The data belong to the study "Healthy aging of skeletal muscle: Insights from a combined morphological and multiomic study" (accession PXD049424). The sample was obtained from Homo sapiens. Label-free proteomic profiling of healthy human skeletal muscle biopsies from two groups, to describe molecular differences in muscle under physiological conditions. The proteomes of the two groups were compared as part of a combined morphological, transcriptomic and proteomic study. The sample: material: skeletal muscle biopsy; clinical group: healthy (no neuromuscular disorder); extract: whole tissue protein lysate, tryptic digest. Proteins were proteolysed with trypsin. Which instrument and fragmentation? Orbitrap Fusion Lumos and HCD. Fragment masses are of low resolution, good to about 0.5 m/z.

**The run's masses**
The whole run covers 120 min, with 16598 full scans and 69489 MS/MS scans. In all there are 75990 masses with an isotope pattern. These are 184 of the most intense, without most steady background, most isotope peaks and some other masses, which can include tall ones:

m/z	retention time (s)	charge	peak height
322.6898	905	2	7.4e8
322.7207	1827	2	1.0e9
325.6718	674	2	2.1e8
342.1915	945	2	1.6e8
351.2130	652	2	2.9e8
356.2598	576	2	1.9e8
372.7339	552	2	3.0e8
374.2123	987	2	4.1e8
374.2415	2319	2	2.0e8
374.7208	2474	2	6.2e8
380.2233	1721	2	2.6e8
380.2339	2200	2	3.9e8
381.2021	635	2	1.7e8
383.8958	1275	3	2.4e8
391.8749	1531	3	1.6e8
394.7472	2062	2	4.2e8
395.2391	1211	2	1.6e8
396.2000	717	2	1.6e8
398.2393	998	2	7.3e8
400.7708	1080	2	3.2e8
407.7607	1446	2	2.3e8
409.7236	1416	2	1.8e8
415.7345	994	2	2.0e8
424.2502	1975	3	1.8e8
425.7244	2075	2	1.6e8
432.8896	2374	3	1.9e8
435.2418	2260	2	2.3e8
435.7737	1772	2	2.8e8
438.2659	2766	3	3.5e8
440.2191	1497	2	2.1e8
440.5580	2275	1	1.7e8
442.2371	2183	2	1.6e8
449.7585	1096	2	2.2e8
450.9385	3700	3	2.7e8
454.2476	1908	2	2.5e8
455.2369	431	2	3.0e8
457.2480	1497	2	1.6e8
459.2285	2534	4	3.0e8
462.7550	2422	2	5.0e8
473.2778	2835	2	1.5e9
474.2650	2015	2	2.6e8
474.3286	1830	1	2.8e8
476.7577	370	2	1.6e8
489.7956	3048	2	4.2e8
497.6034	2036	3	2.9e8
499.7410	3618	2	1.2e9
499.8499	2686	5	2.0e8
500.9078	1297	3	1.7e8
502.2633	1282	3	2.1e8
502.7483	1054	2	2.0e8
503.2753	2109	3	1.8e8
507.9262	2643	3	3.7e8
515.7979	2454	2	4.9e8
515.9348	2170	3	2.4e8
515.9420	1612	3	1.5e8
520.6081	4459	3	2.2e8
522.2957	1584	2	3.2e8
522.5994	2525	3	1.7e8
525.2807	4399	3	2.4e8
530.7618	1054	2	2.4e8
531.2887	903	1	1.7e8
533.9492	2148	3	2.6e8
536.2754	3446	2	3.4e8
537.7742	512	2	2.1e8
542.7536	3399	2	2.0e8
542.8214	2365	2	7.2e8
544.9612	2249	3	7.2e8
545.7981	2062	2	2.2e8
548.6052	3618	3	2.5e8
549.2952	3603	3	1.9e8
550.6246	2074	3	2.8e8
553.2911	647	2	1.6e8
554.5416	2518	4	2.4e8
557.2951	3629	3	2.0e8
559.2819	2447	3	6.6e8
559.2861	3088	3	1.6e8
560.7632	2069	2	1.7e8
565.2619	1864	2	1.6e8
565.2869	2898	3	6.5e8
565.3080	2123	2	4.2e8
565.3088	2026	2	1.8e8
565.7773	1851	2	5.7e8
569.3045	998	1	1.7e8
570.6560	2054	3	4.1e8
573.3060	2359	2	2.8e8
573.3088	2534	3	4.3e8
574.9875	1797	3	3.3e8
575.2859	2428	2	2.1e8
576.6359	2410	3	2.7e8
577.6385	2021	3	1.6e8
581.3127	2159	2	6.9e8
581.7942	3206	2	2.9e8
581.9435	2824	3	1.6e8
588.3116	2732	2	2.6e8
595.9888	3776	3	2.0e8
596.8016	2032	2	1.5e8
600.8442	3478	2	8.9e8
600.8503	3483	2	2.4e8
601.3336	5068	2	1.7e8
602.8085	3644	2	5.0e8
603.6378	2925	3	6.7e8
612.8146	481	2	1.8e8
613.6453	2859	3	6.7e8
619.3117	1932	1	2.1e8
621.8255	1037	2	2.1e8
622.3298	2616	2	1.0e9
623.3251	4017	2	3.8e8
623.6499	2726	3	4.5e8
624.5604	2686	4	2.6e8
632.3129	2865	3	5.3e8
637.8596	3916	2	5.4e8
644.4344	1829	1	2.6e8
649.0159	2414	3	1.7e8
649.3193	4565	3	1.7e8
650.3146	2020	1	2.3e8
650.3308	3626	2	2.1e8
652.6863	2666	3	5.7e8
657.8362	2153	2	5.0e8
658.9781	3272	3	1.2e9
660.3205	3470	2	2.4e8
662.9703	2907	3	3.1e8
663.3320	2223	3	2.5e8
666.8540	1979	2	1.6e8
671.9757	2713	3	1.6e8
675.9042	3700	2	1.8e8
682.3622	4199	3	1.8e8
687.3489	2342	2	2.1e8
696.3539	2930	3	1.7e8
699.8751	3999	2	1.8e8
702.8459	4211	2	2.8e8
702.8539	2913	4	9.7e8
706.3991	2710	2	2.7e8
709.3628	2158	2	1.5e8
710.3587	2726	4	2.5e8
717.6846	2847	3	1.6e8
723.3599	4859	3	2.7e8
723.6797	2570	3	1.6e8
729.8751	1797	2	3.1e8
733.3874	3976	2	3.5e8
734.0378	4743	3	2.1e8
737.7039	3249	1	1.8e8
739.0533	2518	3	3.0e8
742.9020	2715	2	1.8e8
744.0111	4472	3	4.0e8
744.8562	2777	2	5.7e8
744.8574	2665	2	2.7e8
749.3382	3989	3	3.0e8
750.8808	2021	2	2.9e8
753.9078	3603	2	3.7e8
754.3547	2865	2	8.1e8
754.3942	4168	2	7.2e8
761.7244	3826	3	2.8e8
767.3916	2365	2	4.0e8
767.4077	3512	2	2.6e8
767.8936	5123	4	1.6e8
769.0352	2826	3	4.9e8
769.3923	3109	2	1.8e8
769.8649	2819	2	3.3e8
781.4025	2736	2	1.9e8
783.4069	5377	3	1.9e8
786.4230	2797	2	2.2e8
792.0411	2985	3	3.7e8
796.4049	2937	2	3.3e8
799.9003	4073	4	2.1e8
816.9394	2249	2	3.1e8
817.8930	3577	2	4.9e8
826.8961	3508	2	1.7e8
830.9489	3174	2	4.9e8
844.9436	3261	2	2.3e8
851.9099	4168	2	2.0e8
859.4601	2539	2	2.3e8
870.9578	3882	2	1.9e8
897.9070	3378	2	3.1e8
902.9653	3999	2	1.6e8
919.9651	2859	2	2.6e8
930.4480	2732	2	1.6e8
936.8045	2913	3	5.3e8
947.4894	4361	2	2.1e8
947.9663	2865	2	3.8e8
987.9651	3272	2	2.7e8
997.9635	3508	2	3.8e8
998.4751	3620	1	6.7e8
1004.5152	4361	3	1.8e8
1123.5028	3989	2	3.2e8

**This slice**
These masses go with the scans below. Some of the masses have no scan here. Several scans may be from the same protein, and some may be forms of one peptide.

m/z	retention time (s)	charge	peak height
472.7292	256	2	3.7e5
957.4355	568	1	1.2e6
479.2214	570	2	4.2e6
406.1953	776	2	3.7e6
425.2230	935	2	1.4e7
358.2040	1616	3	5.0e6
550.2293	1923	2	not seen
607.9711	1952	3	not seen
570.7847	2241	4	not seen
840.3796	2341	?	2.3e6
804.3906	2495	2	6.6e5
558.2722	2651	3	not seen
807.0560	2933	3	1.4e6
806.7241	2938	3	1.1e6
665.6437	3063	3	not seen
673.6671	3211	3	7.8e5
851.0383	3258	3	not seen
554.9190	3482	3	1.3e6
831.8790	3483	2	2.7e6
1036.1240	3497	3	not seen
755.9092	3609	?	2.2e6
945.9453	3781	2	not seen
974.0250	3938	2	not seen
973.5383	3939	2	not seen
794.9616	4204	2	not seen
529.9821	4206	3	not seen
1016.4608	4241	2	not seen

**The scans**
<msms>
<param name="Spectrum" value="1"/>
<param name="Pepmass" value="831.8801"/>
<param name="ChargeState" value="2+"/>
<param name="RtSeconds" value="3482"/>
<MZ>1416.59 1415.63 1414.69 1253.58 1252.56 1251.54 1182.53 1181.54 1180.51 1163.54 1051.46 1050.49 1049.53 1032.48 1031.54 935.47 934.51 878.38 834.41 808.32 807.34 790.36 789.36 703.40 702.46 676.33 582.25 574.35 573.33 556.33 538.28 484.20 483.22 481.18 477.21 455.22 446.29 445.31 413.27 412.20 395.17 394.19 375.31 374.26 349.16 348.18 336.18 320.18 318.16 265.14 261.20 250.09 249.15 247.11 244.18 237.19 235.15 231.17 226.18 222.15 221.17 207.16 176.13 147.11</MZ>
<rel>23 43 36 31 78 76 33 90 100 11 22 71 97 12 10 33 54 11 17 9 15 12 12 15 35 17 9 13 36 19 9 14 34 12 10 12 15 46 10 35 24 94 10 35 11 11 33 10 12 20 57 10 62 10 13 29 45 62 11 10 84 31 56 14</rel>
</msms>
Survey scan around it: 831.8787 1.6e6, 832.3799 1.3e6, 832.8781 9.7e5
Top candidate: FTYAMDTMEQALNK
ID confidence: 99%
Protein: Nebulin (NEB, P20929)
Annotation: 147.11 -> y1, 221.17 -> a2, 231.17 -> b2-H2O, 244.18 -> y2-NH3, 249.15 -> b2, 261.20 -> y2, 374.26 -> y3, 375.31 -> y3 13C, 394.19 -> b3-H2O, 395.17 -> b3-H2O 13C, 412.20 -> b3, 413.27 -> b3 13C, 445.31 -> y4, 446.29 -> y4 13C, 455.22 -> a4, 483.22 -> b4, 484.20 -> b4 13C, 556.33 -> y5-NH3, 573.33 -> y5, 574.35 -> y5 13C, 702.46 -> y6, 703.40 -> y6 13C, 934.51 -> y8, 935.47 -> y8 13C, 1031.54 -> y9-H2O, 1032.48 -> y9-NH3, 1049.53 -> y9, 1050.49 -> y9 13C, 1163.54 -> y10-NH3, 1180.51 -> y10, 1181.54 -> y10 13C, 1251.54 -> y11, 1414.69 -> y12

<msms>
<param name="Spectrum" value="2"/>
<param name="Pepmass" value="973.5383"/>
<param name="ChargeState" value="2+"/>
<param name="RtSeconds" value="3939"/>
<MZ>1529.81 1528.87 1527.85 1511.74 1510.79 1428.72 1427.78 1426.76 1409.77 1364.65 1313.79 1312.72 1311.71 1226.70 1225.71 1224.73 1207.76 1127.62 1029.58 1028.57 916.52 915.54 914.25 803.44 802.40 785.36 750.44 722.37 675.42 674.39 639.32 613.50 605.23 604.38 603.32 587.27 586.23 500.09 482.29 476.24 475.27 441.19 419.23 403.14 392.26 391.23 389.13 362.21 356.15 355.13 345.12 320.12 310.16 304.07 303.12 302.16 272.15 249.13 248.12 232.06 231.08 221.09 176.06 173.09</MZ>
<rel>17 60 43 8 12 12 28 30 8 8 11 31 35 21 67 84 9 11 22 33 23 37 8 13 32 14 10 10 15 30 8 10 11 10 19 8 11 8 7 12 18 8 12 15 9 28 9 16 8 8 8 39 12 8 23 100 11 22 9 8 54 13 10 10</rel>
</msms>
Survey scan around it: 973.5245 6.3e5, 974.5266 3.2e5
Top candidate: FTAVTDSPVLLQAQLNTK
ID confidence: 99%
Protein: Nebulin (NEB, P20929)
Annotation: 221.09 -> a2, 231.08 -> b2-H2O, 248.12 -> y2, 249.13 -> b2, 302.16 -> b3-H2O, 320.12 -> b3, 345.12 -> y3-NH3, 362.21 -> y3, 391.23 -> a4, 419.23 -> b4, 475.27 -> y4, 586.23 -> y5-NH3, 603.32 -> y5, 674.39 -> y6, 675.42 -> y6 13C, 722.37 -> b7, 785.36 -> y7-NH3, 802.40 -> y7, 803.44 -> y7 13C, 915.54 -> y8, 916.52 -> y8 13C, 1028.57 -> y9, 1029.58 -> y9 13C, 1127.62 -> y10, 1207.76 -> y11-NH3, 1224.73 -> y11, 1225.71 -> y11 13C, 1311.71 -> y12, 1312.72 -> y12 13C, 1409.77 -> y13-NH3, 1426.76 -> y13, 1427.78 -> y13 13C, 1510.79 -> y14-NH3, 1511.74 -> y14-NH3 13C, 1527.85 -> y14

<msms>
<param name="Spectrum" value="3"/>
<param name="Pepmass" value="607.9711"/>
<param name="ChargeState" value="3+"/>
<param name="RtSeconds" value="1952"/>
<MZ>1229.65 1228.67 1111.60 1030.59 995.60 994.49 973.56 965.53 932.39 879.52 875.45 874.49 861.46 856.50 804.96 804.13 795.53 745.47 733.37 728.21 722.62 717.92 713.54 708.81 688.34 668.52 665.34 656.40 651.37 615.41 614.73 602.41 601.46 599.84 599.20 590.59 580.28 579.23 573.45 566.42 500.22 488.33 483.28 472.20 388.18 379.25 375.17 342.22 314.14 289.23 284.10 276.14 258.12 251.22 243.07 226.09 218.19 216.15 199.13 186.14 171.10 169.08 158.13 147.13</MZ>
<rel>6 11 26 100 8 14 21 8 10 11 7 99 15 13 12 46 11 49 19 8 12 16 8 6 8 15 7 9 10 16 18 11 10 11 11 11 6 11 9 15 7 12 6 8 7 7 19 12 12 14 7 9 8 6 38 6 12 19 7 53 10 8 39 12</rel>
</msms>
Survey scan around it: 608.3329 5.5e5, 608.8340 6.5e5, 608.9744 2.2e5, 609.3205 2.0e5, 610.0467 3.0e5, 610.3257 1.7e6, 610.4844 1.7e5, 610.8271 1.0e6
Top candidate: SKYNTPHDMFNVVAAK
ID confidence: 99%
Protein: Nebulin (NEB, P20929)
Annotation: 147.13 -> y1, 199.13 -> b2-NH3, 216.15 -> b2, 218.19 -> y2, 289.23 -> y3, 379.25 -> b3, 388.18 -> y4, 472.20 -> b8++, 566.42 -> y10++, 579.23 -> y15+++, 601.46 -> y6, 614.73 -> y11++, 656.40 -> y12-H2O++, 665.34 -> y12++, 668.52 -> b11++, 708.81 -> b12-H2O++, 713.54 -> y13-H2O++, 717.92 -> b12++, 722.62 -> y13++, 804.13 -> y14++, 879.52 -> y8, 994.49 -> y9, 995.60 -> y9 13C, 1228.67 -> y11, 1229.65 -> y11 13C

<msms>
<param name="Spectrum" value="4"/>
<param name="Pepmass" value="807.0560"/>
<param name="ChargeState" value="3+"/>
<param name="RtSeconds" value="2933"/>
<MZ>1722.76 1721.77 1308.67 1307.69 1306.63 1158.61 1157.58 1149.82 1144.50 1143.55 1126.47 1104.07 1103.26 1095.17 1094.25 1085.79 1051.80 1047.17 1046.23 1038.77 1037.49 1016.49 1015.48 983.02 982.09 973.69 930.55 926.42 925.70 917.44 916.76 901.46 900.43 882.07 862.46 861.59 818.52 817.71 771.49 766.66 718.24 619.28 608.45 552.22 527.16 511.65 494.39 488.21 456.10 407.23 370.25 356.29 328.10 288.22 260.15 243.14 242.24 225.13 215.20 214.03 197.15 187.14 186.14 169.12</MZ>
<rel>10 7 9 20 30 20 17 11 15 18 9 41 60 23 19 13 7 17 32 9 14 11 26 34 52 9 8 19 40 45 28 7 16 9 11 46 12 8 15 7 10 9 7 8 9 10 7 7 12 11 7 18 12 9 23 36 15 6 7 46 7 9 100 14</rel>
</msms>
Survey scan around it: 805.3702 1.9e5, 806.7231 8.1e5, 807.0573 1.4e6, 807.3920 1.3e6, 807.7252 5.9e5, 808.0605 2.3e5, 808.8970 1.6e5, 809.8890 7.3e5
Top candidate: NVNQIQSDNVYKDEYNSFLK with an M+1 precursor
ID confidence: 80%
Protein: Nebulin (NEB, P20929), if the peptide is right
Annotation: 186.14 -> a2, 197.15 -> b2-NH3, 214.03 -> b2, 242.24 -> y2-H2O, 243.14 -> y2-NH3, 260.15 -> y2, 328.10 -> b3, 407.23 -> y3, 456.10 -> b4, 494.39 -> y4, 552.22 -> b5-NH3, 608.45 -> y5, 771.49 -> y6, 817.71 -> y13++, 861.59 -> y14++, 900.43 -> y7, 901.46 -> y7 13C, 925.70 -> y15++, 982.09 -> y16++, 1015.48 -> y8, 1016.49 -> y8 13C, 1037.49 -> y17-NH3++ or y17-H2O++, 1046.23 -> y17++, 1094.25 -> y18-H2O++, 1103.26 -> y18++, 1126.47 -> y9-NH3, 1143.55 -> y9, 1144.50 -> y9 13C, 1306.63 -> y10, 1307.69 -> y10 13C, 1721.77 -> y14

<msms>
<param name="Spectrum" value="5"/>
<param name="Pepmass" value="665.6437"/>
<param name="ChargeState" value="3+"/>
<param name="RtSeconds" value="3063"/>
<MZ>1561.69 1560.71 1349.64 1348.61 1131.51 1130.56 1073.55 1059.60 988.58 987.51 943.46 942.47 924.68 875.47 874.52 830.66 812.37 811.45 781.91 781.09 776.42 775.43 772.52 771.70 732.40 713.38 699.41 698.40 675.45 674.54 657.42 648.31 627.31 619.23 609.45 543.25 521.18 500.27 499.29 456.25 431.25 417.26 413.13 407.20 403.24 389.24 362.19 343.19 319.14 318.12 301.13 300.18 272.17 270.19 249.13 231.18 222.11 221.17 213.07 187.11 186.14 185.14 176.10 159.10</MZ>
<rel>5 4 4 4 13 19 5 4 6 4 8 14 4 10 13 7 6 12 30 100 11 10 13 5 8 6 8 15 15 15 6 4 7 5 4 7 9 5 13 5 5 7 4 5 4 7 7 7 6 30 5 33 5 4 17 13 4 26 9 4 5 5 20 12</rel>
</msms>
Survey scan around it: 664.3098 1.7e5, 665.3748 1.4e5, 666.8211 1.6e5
Top candidate: FTSVPDSM[+15.9949]GM[+15.9949]VLAQHNTK
ID confidence: 90%
Protein: Nebulin (NEB, P20929)
Annotation: 221.17 -> a2, 231.18 -> y2-NH3 or b2-H2O, 249.13 -> b2, 318.12 -> b3-H2O, 362.19 -> y3, 407.20 -> a4, 417.26 -> b4-H2O, 499.29 -> y4, 500.27 -> y4 13C, 521.18 -> y14+++, 543.25 -> b10++, 609.45 -> y5-H2O, 627.31 -> y5, 674.54 -> y12++, 698.40 -> y6, 699.41 -> y6 13C, 732.40 -> y13++, 781.09 -> y14++, 811.45 -> y7, 812.37 -> y7 13C, 830.66 -> y15++, 924.68 -> y17++, 1348.61 -> y12, 1349.64 -> y12 13C, 1560.71 -> y14, 1561.69 -> y14 13C

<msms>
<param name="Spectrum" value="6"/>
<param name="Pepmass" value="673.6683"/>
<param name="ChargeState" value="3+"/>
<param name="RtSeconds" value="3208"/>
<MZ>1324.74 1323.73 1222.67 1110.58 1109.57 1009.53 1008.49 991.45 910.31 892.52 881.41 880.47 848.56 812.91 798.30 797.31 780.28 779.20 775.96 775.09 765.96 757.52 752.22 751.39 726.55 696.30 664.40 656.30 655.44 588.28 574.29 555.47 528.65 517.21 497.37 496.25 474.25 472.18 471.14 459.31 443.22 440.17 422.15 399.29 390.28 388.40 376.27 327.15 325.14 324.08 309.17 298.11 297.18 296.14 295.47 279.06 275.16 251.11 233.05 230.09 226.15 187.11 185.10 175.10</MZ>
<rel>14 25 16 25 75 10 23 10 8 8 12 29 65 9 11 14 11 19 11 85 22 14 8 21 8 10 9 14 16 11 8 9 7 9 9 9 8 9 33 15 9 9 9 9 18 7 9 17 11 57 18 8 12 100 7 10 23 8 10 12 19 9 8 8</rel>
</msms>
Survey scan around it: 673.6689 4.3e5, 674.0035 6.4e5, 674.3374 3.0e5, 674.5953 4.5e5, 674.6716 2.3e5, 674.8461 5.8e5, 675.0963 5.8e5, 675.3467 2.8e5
Top candidate: C[+57.0215]YFPQTITQEYEAIKK
ID confidence: 99%
Protein: Nebulin (NEB, P20929)
Annotation: 275.16 -> y2, 296.14 -> a2, 324.08 -> b2, 376.27 -> y6++, 388.40 -> y3, 443.22 -> a3, 459.31 -> y4, 471.14 -> b3, 472.18 -> b3 13C, 497.37 -> b8-H2O++, 517.21 -> y13+++, 555.47 -> y9++, 588.28 -> y5, 696.30 -> b5, 726.55 -> y12++, 751.39 -> y6, 752.22 -> y6 13C, 765.96 -> y13-H2O++, 775.09 -> y13++, 779.20 -> b6-H2O, 797.31 -> b6, 848.56 -> y14++, 880.47 -> y7, 881.41 -> y7 13C, 910.31 -> b7, 991.45 -> y8-NH3, 1008.49 -> y8, 1009.53 -> y8 13C, 1109.57 -> y9, 1110.58 -> y9 13C, 1222.67 -> y10, 1323.73 -> y11, 1324.74 -> y11 13C

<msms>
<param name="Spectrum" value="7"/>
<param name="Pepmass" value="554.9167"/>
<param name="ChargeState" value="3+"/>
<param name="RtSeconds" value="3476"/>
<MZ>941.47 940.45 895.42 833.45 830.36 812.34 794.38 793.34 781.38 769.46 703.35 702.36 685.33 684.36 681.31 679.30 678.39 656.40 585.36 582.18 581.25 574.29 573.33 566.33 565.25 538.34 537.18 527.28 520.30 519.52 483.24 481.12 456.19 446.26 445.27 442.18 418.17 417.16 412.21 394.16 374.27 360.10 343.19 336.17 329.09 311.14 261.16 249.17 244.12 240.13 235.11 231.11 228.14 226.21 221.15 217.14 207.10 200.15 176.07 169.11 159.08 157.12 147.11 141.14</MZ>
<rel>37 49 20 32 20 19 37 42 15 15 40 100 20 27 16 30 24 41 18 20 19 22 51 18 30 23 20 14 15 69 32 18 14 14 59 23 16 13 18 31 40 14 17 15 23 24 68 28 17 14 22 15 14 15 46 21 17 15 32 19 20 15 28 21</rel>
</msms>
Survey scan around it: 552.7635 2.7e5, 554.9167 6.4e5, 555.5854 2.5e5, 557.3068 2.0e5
The same neutral mass as scan 1, at another charge and at about the same time. The peaks in common include that scan's b3, b4, y1, y2, y3, y4, y5 and y6.
Top candidate: FTYAMDTMEQALNK
ID confidence: 90%
Protein: Nebulin (NEB, P20929)
Annotation: 147.11 -> y1, 221.15 -> a2, 231.11 -> b2-H2O, 244.12 -> y2-NH3, 249.17 -> b2, 261.16 -> y2, 374.27 -> y3, 394.16 -> b3-H2O, 412.21 -> b3, 417.16 -> y7++, 445.27 -> y4, 446.26 -> y4 13C, 481.12 -> b8++, 483.24 -> b4, 573.33 -> y5, 574.29 -> y5 13C, 684.36 -> y6-H2O, 702.36 -> y6, 703.35 -> y6 13C, 812.34 -> b7-H2O, 830.36 -> b7, 833.45 -> y7

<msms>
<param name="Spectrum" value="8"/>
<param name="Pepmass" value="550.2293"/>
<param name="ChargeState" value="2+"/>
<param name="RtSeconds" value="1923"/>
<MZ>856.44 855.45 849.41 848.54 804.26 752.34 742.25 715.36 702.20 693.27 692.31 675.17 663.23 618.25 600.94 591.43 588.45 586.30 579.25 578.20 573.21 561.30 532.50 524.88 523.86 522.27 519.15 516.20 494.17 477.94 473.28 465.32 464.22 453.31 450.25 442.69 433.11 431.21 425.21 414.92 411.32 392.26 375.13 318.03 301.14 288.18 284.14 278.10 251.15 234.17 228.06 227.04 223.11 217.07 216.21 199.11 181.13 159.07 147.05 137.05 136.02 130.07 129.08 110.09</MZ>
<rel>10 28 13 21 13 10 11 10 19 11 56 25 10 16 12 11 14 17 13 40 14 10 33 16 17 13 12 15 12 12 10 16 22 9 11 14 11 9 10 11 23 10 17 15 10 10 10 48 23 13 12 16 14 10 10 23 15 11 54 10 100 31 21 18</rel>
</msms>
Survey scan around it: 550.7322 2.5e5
Top candidate: EDYNNWMK
ID confidence: 99%
Protein: Nebulin (NEB, P20929)
Annotation: 129.08 -> y1-H2O, 130.07 -> y1-NH3, 136.02 -> Y immonium, 147.05 -> y1, 159.07 -> W immonium, 217.07 -> a2, 227.04 -> b2-H2O, 278.10 -> y2, 464.22 -> y3, 578.20 -> y4, 579.25 -> y4 13C, 618.25 -> b5-H2O, 692.31 -> y5, 693.27 -> y5 13C, 804.26 -> b6-H2O, 855.45 -> y6, 856.44 -> y6 13C

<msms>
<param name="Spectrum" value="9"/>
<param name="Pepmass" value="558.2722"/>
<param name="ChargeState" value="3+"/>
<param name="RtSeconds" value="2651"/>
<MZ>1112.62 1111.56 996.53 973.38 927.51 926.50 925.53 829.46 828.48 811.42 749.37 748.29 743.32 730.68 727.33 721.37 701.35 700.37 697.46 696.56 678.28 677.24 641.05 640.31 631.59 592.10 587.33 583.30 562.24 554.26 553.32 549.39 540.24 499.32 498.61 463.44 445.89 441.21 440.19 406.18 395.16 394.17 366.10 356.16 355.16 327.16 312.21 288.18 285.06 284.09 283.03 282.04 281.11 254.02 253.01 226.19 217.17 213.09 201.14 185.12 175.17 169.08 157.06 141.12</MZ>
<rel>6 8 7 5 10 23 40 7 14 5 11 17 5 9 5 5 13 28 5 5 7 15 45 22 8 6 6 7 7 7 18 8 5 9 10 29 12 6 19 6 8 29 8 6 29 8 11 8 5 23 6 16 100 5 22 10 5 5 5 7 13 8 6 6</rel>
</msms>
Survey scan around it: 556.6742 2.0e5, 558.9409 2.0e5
Top candidate: C[+39.9949]HIPADAPQFIQHR
ID confidence: 75%
Protein: Nebulin (NEB, P20929), if the peptide is right
Annotation: 141.12 -> b2++, 175.17 -> y1, 253.01 -> a2, 281.11 -> b2, 312.21 -> y2, 394.17 -> b3, 395.16 -> b3 13C, 440.19 -> y3, 441.21 -> y3 13C, 463.44 -> y7++, 498.61 -> y8++, 553.32 -> y4, 554.26 -> y4 13C, 562.24 -> b5, 640.31 -> y11++, 677.24 -> b6, 678.28 -> b6 13C, 700.37 -> y5, 701.35 -> y5 13C, 748.29 -> b7, 811.42 -> y6-NH3, 828.48 -> y6, 829.46 -> y6 13C, 925.53 -> y7, 926.50 -> y7 13C, 973.38 -> b9, 996.53 -> y8, 1111.56 -> y9, 1112.62 -> y9 13C

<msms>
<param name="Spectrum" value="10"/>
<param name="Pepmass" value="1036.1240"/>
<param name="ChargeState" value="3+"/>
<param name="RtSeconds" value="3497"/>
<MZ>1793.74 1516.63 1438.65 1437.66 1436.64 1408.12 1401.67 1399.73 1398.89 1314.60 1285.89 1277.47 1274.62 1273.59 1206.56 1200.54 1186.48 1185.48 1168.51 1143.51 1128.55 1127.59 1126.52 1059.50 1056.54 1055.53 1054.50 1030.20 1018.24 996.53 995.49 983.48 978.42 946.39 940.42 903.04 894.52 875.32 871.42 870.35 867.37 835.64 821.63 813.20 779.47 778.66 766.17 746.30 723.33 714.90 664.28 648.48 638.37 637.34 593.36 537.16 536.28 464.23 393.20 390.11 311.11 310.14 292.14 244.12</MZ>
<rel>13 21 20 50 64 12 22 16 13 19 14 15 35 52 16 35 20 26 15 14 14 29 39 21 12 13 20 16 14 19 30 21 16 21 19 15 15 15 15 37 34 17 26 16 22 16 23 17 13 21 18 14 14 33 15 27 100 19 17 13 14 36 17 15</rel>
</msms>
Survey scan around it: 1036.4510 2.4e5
Top candidate: KYQEDFENMKDQ[+0.9840]IYFMQTETPEYK
ID confidence: 75%
Alternatives: KYQEDFEN[+0.9840]MKDQIYFMQTETPEYK (10%)
The doubt is over which residue is modified.
Protein: Nebulin (NEB, P20929)
Annotation for the leading candidate: 292.14 -> b2, 310.14 -> y2, 536.28 -> y4, 537.16 -> y4 13C, 593.36 -> b9++, 637.34 -> y5, 638.37 -> y5 13C, 664.28 -> b5, 714.90 -> b11++, 723.33 -> y17+++, 779.47 -> b12++, 867.37 -> y7, 940.42 -> b7, 978.42 -> y8-NH3, 995.49 -> y8, 996.53 -> y8 13C, 1030.20 -> p-H2O+++, 1054.50 -> b8, 1055.53 -> b8 13C, 1126.52 -> y9, 1127.59 -> y9 13C, 1168.51 -> b9-NH3, 1185.48 -> b9, 1186.48 -> b9 13C, 1273.59 -> y10, 1274.62 -> y10 13C, 1285.89 -> b20++, 1408.12 -> y22++, 1436.64 -> y11, 1437.66 -> y11 13C, 1793.74 -> y14

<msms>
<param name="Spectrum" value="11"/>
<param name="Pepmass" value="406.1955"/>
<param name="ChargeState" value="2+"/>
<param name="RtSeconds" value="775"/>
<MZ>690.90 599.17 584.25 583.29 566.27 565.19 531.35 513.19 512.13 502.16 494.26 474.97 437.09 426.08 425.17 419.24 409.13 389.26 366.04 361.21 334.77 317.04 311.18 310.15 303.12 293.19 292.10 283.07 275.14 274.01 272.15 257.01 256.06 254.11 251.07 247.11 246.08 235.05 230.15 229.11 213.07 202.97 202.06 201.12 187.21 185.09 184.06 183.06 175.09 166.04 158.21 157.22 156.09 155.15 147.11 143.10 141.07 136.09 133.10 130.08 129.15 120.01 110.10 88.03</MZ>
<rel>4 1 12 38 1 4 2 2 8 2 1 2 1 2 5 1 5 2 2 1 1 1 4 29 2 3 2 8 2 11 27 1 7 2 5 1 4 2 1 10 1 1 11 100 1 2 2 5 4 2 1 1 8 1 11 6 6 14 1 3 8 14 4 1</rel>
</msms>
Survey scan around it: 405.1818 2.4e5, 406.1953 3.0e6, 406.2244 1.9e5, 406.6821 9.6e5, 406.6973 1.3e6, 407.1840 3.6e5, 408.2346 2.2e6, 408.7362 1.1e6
Top candidate: DIASDYK
ID confidence: 80%
Protein: Nebulin (NEB, P20929), if the peptide is right
Annotation: 129.15 -> y1-H2O, 136.09 -> Y immonium, 147.11 -> y1, 201.12 -> a2, 229.11 -> b2, 272.15 -> a3, 283.07 -> b3-NH3 or y5-H2O++, 293.19 -> y2-NH3, 310.15 -> y2, 425.17 -> y3, 426.08 -> y3 13C, 512.13 -> y4, 513.19 -> y4 13C, 565.19 -> y5-H2O, 583.29 -> y5, 584.25 -> y5 13C

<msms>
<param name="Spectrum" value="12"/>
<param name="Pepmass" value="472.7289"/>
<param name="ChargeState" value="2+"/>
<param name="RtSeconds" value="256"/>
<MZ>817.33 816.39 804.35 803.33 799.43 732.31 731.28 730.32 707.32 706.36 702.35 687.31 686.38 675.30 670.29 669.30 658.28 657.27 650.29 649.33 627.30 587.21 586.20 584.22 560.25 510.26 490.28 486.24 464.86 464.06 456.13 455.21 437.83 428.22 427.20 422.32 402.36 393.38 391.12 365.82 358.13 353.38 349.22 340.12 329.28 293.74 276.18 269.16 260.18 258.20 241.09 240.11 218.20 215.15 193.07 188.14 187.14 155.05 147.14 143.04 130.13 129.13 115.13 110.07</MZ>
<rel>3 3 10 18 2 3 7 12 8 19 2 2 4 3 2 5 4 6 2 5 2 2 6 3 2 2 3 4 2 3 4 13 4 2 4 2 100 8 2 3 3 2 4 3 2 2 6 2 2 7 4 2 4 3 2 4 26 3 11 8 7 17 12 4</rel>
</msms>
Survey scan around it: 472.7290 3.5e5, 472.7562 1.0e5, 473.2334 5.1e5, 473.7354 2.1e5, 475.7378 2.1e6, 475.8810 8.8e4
Top candidate: TICHVDEK
ID confidence: 99%
Protein: Nebulin (NEB, P20929)
Annotation: 110.07 -> H immonium, 129.13 -> y1-H2O, 147.14 -> y1, 187.14 -> a2, 215.15 -> b2, 258.20 -> y2-H2O, 276.18 -> y2, 391.12 -> y3, 427.20 -> a4, 455.21 -> b4, 456.13 -> b4 13C, 490.28 -> y4, 627.30 -> y5, 669.30 -> b6, 670.29 -> b6 13C, 730.32 -> y6

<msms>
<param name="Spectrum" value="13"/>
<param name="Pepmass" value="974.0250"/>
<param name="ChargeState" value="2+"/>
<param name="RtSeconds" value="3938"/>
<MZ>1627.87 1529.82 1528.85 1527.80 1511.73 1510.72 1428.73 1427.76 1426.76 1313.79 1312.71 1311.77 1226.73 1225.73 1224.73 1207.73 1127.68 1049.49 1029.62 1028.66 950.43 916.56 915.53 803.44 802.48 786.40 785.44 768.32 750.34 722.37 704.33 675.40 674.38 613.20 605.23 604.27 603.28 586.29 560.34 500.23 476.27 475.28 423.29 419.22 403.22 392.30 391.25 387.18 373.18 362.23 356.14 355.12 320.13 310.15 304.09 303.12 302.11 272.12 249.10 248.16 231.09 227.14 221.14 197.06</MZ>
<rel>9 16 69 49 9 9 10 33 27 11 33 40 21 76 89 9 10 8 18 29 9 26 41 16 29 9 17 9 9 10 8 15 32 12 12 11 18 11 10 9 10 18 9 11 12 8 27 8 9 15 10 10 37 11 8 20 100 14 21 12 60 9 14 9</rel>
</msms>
Relative to scan 2, this peptide measures about 0.97 Da heavier. The peaks in common include that scan's b2, b3, b4, b7, y2, y3 and y4.
Top candidate: FTAVTDSPVLLQAQ[+0.9840]LNTK
ID confidence: 85%
Alternatives: FTAVTDSPVLLQ[+0.9840]AQLNTK (10%)
The doubt is over which residue is modified.
Protein: Nebulin (NEB, P20929)
Annotation for the leading candidate: 221.14 -> a2, 231.09 -> b2-H2O, 248.16 -> y2, 249.10 -> b2, 302.11 -> b3-H2O, 320.13 -> b3, 362.23 -> y3, 391.25 -> a4, 419.22 -> b4, 475.28 -> y4, 586.29 -> y5-H2O, 675.40 -> y6, 704.33 -> b7-H2O, 722.37 -> b7, 785.44 -> y7-H2O, 803.44 -> y7, 916.56 -> y8, 1029.62 -> y9, 1207.73 -> y11-H2O, 1225.73 -> y11, 1226.73 -> y11 13C, 1312.71 -> y12, 1313.79 -> y12 13C, 1427.76 -> y13, 1428.73 -> y13 13C, 1528.85 -> y14, 1529.82 -> y14 13C, 1627.87 -> y15

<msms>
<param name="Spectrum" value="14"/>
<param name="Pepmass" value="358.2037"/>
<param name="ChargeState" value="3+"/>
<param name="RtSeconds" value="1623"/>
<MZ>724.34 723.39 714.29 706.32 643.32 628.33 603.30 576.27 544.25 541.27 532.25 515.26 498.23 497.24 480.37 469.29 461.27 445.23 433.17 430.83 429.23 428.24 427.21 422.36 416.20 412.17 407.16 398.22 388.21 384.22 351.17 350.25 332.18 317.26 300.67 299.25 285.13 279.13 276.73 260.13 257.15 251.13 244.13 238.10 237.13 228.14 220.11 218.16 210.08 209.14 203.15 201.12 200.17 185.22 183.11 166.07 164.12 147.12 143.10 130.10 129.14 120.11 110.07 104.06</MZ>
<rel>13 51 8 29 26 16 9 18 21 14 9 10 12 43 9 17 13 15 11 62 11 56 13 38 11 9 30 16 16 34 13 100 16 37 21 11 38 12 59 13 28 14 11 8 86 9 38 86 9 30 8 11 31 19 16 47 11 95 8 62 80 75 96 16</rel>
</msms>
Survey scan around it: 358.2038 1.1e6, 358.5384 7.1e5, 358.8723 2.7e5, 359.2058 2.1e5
Top candidate: LVHFMQVAK
ID confidence: 99%
Protein: Nebulin (NEB, P20929)
Annotation: 104.06 -> M immonium, 110.07 -> H immonium, 120.11 -> F immonium, 129.14 -> y1-H2O, 147.12 -> y1, 185.22 -> a2, 200.17 -> y2-H2O, 218.16 -> y2, 299.25 -> y3-H2O, 317.26 -> y3, 332.18 -> b3-H2O, 350.25 -> b3, 351.17 -> b3 13C, 428.24 -> b7++, 430.83 -> y7++, 445.23 -> y4, 480.37 -> y8++, 497.24 -> b4, 498.23 -> b4 13C, 576.27 -> y5, 628.33 -> b5, 723.39 -> y6, 724.34 -> y6 13C

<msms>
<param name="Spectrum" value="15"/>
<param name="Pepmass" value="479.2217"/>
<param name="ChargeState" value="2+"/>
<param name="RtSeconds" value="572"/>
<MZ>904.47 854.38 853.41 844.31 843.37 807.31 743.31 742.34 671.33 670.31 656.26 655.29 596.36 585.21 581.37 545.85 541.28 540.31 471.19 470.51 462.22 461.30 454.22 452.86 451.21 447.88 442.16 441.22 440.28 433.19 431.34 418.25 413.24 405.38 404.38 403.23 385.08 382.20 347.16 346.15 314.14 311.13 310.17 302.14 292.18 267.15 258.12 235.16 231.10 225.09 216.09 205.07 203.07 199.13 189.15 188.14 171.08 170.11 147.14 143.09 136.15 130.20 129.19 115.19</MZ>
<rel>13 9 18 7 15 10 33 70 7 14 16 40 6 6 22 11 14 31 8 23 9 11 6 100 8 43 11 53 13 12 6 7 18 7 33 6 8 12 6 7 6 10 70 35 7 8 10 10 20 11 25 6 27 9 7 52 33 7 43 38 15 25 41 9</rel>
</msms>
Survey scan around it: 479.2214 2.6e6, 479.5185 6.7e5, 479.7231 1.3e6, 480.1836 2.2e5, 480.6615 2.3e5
Top candidate: NTSDVMYK
ID confidence: 99%
Protein: Nebulin (NEB, P20929)
Annotation: 129.19 -> y1-H2O, 136.15 -> Y immonium, 147.14 -> y1, 188.14 -> a2, 199.13 -> b2-NH3, 216.09 -> b2, 292.18 -> y2-H2O, 310.17 -> y2, 418.25 -> b4, 441.22 -> y3, 442.16 -> y3 13C, 470.51 -> p-H2O++, 540.31 -> y4, 541.28 -> y4 13C, 655.29 -> y5, 656.26 -> y5 13C, 742.34 -> y6, 743.31 -> y6 13C, 843.37 -> y7, 844.31 -> y7 13C

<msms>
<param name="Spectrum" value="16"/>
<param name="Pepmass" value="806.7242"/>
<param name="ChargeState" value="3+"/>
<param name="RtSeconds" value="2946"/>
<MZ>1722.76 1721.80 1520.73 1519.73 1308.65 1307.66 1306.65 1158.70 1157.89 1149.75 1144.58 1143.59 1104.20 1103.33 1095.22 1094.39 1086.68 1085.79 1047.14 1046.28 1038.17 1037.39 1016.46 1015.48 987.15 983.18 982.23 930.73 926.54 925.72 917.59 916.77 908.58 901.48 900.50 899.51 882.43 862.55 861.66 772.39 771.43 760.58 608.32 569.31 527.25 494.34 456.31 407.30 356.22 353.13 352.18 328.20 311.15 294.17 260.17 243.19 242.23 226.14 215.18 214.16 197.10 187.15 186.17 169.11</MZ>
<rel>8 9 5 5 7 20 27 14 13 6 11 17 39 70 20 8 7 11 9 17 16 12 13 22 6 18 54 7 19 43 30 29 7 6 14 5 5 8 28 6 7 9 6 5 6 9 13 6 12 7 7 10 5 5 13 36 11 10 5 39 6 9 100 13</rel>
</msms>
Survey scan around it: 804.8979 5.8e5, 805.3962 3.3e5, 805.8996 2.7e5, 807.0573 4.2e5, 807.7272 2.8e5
Top candidate: NVNQIQSDNVYKDEYNSFLK
ID confidence: 99%
Protein: Nebulin (NEB, P20929)
Annotation: 186.17 -> a2, 197.10 -> b2-NH3, 214.16 -> b2, 242.23 -> y2-H2O, 243.19 -> y2-NH3, 260.17 -> y2, 311.15 -> b3-NH3, 328.20 -> b3, 407.30 -> y3, 456.31 -> b4, 494.34 -> y4, 569.31 -> b5, 608.32 -> y5, 760.58 -> y12++, 771.43 -> y6, 861.66 -> y14++, 899.51 -> b8, 900.50 -> y7, 901.48 -> y7 13C, 925.72 -> y15++, 982.23 -> y16++, 1015.48 -> y8, 1016.46 -> y8 13C, 1046.28 -> y17++, 1103.33 -> y18++, 1143.59 -> y9, 1144.58 -> y9 13C, 1306.65 -> y10, 1307.66 -> y10 13C, 1519.73 -> y12, 1520.73 -> y12 13C, 1721.80 -> y14, 1722.76 -> y14 13C

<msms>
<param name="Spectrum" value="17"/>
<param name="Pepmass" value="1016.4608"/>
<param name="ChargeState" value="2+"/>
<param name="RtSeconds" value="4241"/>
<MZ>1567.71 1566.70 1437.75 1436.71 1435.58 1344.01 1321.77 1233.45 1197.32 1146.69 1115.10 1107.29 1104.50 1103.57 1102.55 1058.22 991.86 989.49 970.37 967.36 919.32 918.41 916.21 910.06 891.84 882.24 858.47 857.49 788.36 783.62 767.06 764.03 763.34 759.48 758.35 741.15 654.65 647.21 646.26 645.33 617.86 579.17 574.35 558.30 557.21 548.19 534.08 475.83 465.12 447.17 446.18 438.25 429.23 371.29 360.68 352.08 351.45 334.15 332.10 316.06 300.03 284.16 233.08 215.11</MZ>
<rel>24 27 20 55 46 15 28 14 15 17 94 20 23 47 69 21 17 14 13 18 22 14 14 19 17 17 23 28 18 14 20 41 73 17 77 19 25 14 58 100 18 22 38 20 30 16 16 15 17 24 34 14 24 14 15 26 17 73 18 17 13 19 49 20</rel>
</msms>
Top candidate: YSTLMDSMN[+0.9840]MVLAQNNAK
ID confidence: 35%
Alternatives: YSTLMDSMNMVLAQ[+0.9840]NNAK (15%)
The doubt is over which residue is modified.
Protein: Nebulin (NEB, P20929), if the peptide is right
Annotation for the leading candidate: 233.08 -> b2-H2O, 332.10 -> y3, 334.15 -> b3-H2O, 352.08 -> b3, 429.23 -> y4-NH3, 446.18 -> y4, 465.12 -> b4, 574.35 -> y5, 617.86 -> y11++, 645.33 -> y6, 758.35 -> y7, 759.48 -> y7 13C, 857.49 -> y8, 1103.57 -> y10, 1104.50 -> y10 13C, 1321.77 -> y12, 1436.71 -> y13, 1437.75 -> y13 13C, 1567.71 -> y14

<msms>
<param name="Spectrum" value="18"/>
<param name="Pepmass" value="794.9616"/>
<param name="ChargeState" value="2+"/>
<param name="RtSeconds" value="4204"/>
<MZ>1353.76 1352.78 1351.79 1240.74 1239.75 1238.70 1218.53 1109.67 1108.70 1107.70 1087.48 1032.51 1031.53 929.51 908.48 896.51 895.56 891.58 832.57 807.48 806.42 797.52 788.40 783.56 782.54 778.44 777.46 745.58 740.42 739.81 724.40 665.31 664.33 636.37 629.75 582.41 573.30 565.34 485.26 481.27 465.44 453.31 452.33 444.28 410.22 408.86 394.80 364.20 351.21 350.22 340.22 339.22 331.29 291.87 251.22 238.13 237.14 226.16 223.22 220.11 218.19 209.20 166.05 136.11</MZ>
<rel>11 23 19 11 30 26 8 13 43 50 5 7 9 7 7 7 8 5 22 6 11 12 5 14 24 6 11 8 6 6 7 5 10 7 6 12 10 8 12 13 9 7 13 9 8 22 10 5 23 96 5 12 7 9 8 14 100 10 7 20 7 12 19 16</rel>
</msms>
Top candidate: VHIMPDIPQ[+0.9840]IILAK
ID confidence: 95%
Protein: Nebulin (NEB, P20929)
Annotation: 209.20 -> a2, 218.19 -> y2, 220.11 -> b2-NH3, 237.14 -> b2, 331.29 -> y3, 350.22 -> b3, 351.21 -> b3 13C, 444.28 -> y4, 452.33 -> b8++, 481.27 -> b4, 573.30 -> b10++, 745.58 -> y13++, 788.40 -> b7-H2O, 806.42 -> b7, 807.48 -> b7 13C, 1032.51 -> b9, 1108.70 -> y10, 1109.67 -> y10 13C, 1239.75 -> y11, 1240.74 -> y11 13C, 1352.78 -> y12

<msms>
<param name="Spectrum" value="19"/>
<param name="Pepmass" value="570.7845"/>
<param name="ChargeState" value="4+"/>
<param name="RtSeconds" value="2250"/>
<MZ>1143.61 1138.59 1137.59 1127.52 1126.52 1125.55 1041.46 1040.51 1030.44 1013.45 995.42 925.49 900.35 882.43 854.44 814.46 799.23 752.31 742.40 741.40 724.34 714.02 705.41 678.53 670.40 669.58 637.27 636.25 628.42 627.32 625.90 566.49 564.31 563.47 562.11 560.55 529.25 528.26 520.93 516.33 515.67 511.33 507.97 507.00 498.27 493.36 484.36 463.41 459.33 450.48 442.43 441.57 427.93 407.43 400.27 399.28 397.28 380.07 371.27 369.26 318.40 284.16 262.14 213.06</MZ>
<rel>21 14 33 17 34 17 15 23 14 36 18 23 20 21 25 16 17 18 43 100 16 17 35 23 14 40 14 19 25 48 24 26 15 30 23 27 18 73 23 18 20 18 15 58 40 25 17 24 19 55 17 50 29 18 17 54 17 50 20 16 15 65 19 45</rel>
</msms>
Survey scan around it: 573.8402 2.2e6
Top candidate: QSYHHYTLLPDALNVEHSR
ID confidence: 99%
Protein: Nebulin (NEB, P20929)
Annotation: 262.14 -> y2, 371.27 -> y6++, 380.07 -> y10+++, 399.28 -> y3, 400.27 -> y3 13C, 427.93 -> y7++, 459.33 -> b7++, 463.41 -> y8++, 498.27 -> b4-H2O, 515.67 -> b8++, 516.33 -> b4, 520.93 -> y9++, 528.26 -> y4, 529.25 -> y4 13C, 563.47 -> b9-H2O++, 566.49 -> p-H2O++++, 625.90 -> y11++, 627.32 -> y5, 628.42 -> y5 13C, 636.25 -> b5-NH3, 669.58 -> b11-H2O++, 678.53 -> b11++, 714.02 -> b12++, 741.40 -> y6, 742.40 -> y6 13C, 814.46 -> y14++, 854.44 -> y7, 900.35 -> b7-NH3, 925.49 -> y8, 1013.45 -> b8-NH3, 1030.44 -> b8, 1040.51 -> y9, 1041.46 -> y9 13C, 1125.55 -> b9-H2O, 1137.59 -> y10, 1138.59 -> y10 13C, 1143.61 -> b9

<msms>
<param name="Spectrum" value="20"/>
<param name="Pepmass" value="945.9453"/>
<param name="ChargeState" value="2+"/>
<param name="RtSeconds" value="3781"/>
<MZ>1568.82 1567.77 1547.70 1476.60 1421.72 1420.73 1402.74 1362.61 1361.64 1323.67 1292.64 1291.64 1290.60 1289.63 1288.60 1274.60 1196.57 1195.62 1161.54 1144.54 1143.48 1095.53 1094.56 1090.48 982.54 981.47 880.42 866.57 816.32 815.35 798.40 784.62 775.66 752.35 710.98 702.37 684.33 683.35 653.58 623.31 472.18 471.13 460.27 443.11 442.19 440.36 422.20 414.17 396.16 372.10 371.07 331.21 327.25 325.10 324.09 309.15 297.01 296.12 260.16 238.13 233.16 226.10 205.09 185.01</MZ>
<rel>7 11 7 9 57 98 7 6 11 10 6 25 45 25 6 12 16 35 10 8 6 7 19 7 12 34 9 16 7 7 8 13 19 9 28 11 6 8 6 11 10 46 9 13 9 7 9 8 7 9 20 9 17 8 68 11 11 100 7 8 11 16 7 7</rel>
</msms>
Relative to scan 6, the neutral mass is about 128.11 Da lighter. Recurring here: that scan's b2 and b3. Shifted by that mass: that scan's y3 to 260.16 (y2 here), y4 to 331.21 (y3 here), y5 to 460.27 (y4 here), y6 to 623.31 (y5 here), y7 to 752.35 (y6 here).
Top candidate: C[+57.0215]YFPQTITQEYEAIK
ID confidence: 90%
Protein: Nebulin (NEB, P20929)
Annotation: 260.16 -> y2, 296.12 -> a2, 324.09 -> b2, 331.21 -> y3, 442.19 -> y4-H2O, 443.11 -> a3, 460.27 -> y4, 471.13 -> b3, 472.18 -> b3 13C, 623.31 -> y5, 710.98 -> y12++, 752.35 -> y6, 784.62 -> y13++, 880.42 -> y7, 981.47 -> y8, 982.54 -> y8 13C, 1094.56 -> y9, 1095.53 -> y9 13C, 1195.62 -> y10, 1196.57 -> y10 13C, 1323.67 -> y11, 1402.74 -> y12-H2O, 1420.73 -> y12, 1421.72 -> y12 13C, 1567.77 -> y13, 1568.82 -> y13 13C

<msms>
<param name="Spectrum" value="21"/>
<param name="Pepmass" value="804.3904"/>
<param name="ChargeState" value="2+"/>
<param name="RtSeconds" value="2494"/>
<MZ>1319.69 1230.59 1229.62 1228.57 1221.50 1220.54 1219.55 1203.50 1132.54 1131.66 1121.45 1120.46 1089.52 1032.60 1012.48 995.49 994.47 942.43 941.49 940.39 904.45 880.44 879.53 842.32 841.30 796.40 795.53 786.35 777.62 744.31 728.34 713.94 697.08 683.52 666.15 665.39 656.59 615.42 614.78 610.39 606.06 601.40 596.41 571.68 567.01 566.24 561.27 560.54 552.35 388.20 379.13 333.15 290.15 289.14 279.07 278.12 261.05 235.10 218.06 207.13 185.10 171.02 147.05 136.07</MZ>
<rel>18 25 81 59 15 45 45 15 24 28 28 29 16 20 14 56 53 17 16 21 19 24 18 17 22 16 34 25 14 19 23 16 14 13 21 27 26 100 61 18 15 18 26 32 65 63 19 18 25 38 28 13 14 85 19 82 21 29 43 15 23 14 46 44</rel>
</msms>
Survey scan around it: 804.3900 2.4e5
Top candidate: YNTPHDMFNVVAAK with an M+1 precursor
ID confidence: 99%
Protein: Nebulin (NEB, P20929)
Annotation: 147.05 -> y1, 218.06 -> y2, 261.05 -> b2-NH3, 278.12 -> b2, 289.14 -> y3, 379.13 -> b3, 388.20 -> y4, 566.24 -> y10++, 601.40 -> y6, 610.39 -> b10++, 614.78 -> y11++, 665.39 -> y12++, 728.34 -> b6, 841.30 -> b7-H2O, 879.53 -> y8, 994.47 -> y9, 1120.46 -> b9, 1131.66 -> y10, 1132.54 -> y10 13C, 1219.55 -> b10, 1228.57 -> y11

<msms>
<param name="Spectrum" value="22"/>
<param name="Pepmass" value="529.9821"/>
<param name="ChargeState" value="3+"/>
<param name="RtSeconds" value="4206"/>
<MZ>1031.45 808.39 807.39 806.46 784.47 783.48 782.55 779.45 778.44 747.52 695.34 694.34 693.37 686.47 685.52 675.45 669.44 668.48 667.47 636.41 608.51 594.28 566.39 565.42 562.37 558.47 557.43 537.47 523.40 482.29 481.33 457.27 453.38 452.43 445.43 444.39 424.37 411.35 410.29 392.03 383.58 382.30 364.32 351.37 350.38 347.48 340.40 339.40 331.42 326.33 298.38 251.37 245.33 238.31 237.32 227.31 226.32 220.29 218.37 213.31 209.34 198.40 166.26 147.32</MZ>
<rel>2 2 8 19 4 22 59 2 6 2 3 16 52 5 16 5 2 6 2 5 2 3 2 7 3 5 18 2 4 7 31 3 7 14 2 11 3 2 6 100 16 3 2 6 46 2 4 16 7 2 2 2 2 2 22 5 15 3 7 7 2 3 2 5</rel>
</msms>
Compared with scan 18, this peptide measures about 0.98 Da lighter. Recurring here: that scan's b2, b3, b4, b7, b8++, y3 and y4.
Top candidate: VHIMPDIPQIILAK
ID confidence: 99%
Protein: Nebulin (NEB, P20929)
Annotation: 147.32 -> y1, 166.26 -> y3++, 237.32 -> b2, 331.42 -> y3, 350.38 -> b3, 351.37 -> b3 13C, 383.58 -> y7-NH3++, 392.03 -> y7++, 444.39 -> y4, 445.43 -> y4 13C, 452.43 -> b8++, 481.33 -> b4, 482.29 -> b4 13C, 557.43 -> y5, 558.47 -> y5 13C, 667.47 -> y6-H2O, 675.45 -> b6-H2O, 685.52 -> y6, 686.47 -> y6 13C, 693.37 -> b6, 694.34 -> b6 13C, 782.55 -> y7, 783.48 -> y7 13C, 806.46 -> b7, 807.39 -> b7 13C

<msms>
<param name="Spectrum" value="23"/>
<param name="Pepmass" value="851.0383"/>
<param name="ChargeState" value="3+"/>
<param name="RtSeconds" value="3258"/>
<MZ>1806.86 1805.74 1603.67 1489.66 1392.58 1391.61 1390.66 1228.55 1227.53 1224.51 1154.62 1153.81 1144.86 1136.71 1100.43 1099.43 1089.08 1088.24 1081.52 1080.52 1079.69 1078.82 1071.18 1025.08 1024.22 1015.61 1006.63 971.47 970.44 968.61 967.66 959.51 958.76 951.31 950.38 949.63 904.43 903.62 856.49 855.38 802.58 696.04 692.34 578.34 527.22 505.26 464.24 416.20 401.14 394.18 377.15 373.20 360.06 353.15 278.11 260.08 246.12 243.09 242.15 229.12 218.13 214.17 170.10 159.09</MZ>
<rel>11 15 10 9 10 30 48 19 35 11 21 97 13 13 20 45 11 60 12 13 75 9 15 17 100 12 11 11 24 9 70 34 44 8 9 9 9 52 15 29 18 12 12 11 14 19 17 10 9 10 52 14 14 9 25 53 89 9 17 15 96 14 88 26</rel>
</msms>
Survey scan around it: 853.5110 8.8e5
Against scan 8, this peptide measures about 1451.65 Da heavier. Recurring here: scan 8's y2, y3, y4, y5 and y6.
Top candidate: NMMQIQSDNVYKEDYNNWMK
ID confidence: 99%
Protein: Nebulin (NEB, P20929)
Annotation: 159.09 -> W immonium, 218.13 -> a2, 229.12 -> b2-NH3, 246.12 -> b2, 260.08 -> y2-H2O, 278.11 -> y2, 360.06 -> b3-NH3, 377.15 -> b3, 464.24 -> y3, 505.26 -> b4, 578.34 -> y4, 692.34 -> y5, 696.04 -> y10++, 802.58 -> y12++, 855.38 -> y6, 856.49 -> y6 13C, 903.62 -> y14++, 967.66 -> y15++, 970.44 -> y7, 971.47 -> y7 13C, 1024.22 -> y16++, 1088.24 -> y17++, 1099.43 -> y8, 1100.43 -> y8 13C, 1153.81 -> y18++, 1227.53 -> y9, 1228.55 -> y9 13C, 1390.66 -> y10, 1391.61 -> y10 13C, 1489.66 -> y11, 1603.67 -> y12, 1805.74 -> y14, 1806.86 -> y14 13C

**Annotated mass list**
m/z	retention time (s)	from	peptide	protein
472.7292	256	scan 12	TICHVDEK	NEB
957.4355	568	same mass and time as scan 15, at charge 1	NTSDVMYK	NEB
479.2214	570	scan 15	NTSDVMYK	NEB
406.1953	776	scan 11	DIASDYK (uncertain)	NEB, if the peptide is right
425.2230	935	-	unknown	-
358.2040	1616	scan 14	LVHFMQVAK	NEB
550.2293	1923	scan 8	EDYNNWMK	NEB
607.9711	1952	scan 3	SKYNTPHDMFNVVAAK	NEB
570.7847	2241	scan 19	QSYHHYTLLPDALNVEHSR	NEB
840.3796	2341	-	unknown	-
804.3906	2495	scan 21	YNTPHDMFNVVAAK with an M+1 precursor	NEB
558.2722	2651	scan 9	C[+39.9949]HIPADAPQFIQHR (uncertain)	NEB, if the peptide is right
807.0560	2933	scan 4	NVNQIQSDNVYKDEYNSFLK with an M+1 precursor (uncertain)	NEB, if the peptide is right
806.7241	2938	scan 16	NVNQIQSDNVYKDEYNSFLK	NEB
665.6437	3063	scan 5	FTSVPDSM[+15.9949]GM[+15.9949]VLAQHNTK	NEB
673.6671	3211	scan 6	C[+57.0215]YFPQTITQEYEAIKK	NEB
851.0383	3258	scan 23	NMMQIQSDNVYKEDYNNWMK	NEB
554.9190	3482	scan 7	FTYAMDTMEQALNK	NEB
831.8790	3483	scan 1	FTYAMDTMEQALNK	NEB
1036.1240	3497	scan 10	KYQEDFENMKDQ[+0.9840]IYFMQTETPEYK (site uncertain)	NEB
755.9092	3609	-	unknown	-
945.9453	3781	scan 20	C[+57.0215]YFPQTITQEYEAIK	NEB
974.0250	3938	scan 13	FTAVTDSPVLLQAQ[+0.9840]LNTK (site uncertain)	NEB
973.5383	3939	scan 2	FTAVTDSPVLLQAQLNTK	NEB
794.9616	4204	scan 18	VHIMPDIPQ[+0.9840]IILAK	NEB
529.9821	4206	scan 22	VHIMPDIPQIILAK	NEB
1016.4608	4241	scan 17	YSTLMDSMN[+0.9840]MVLAQNNAK (only a guess)	NEB, if the peptide is right

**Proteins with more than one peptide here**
- Scans 1, 2, 3, 5, 6, 7, 8, 10, 12, 13, 14, 15, 16, 18, 19, 20, 21, 22 and 23: 16 peptides of Nebulin (NEB, P20929). These scans cover residues 146-153, 311-334, 591-598, 716-731, 749-766, 1135-1150, 1182-1201, 1426-1445, 1481-1498, 1651-1669, 1725-1738, 1843-1851 and 2004-2017 of its 8525 residues. Scans 4, 9, 11 and 17 may belong here too.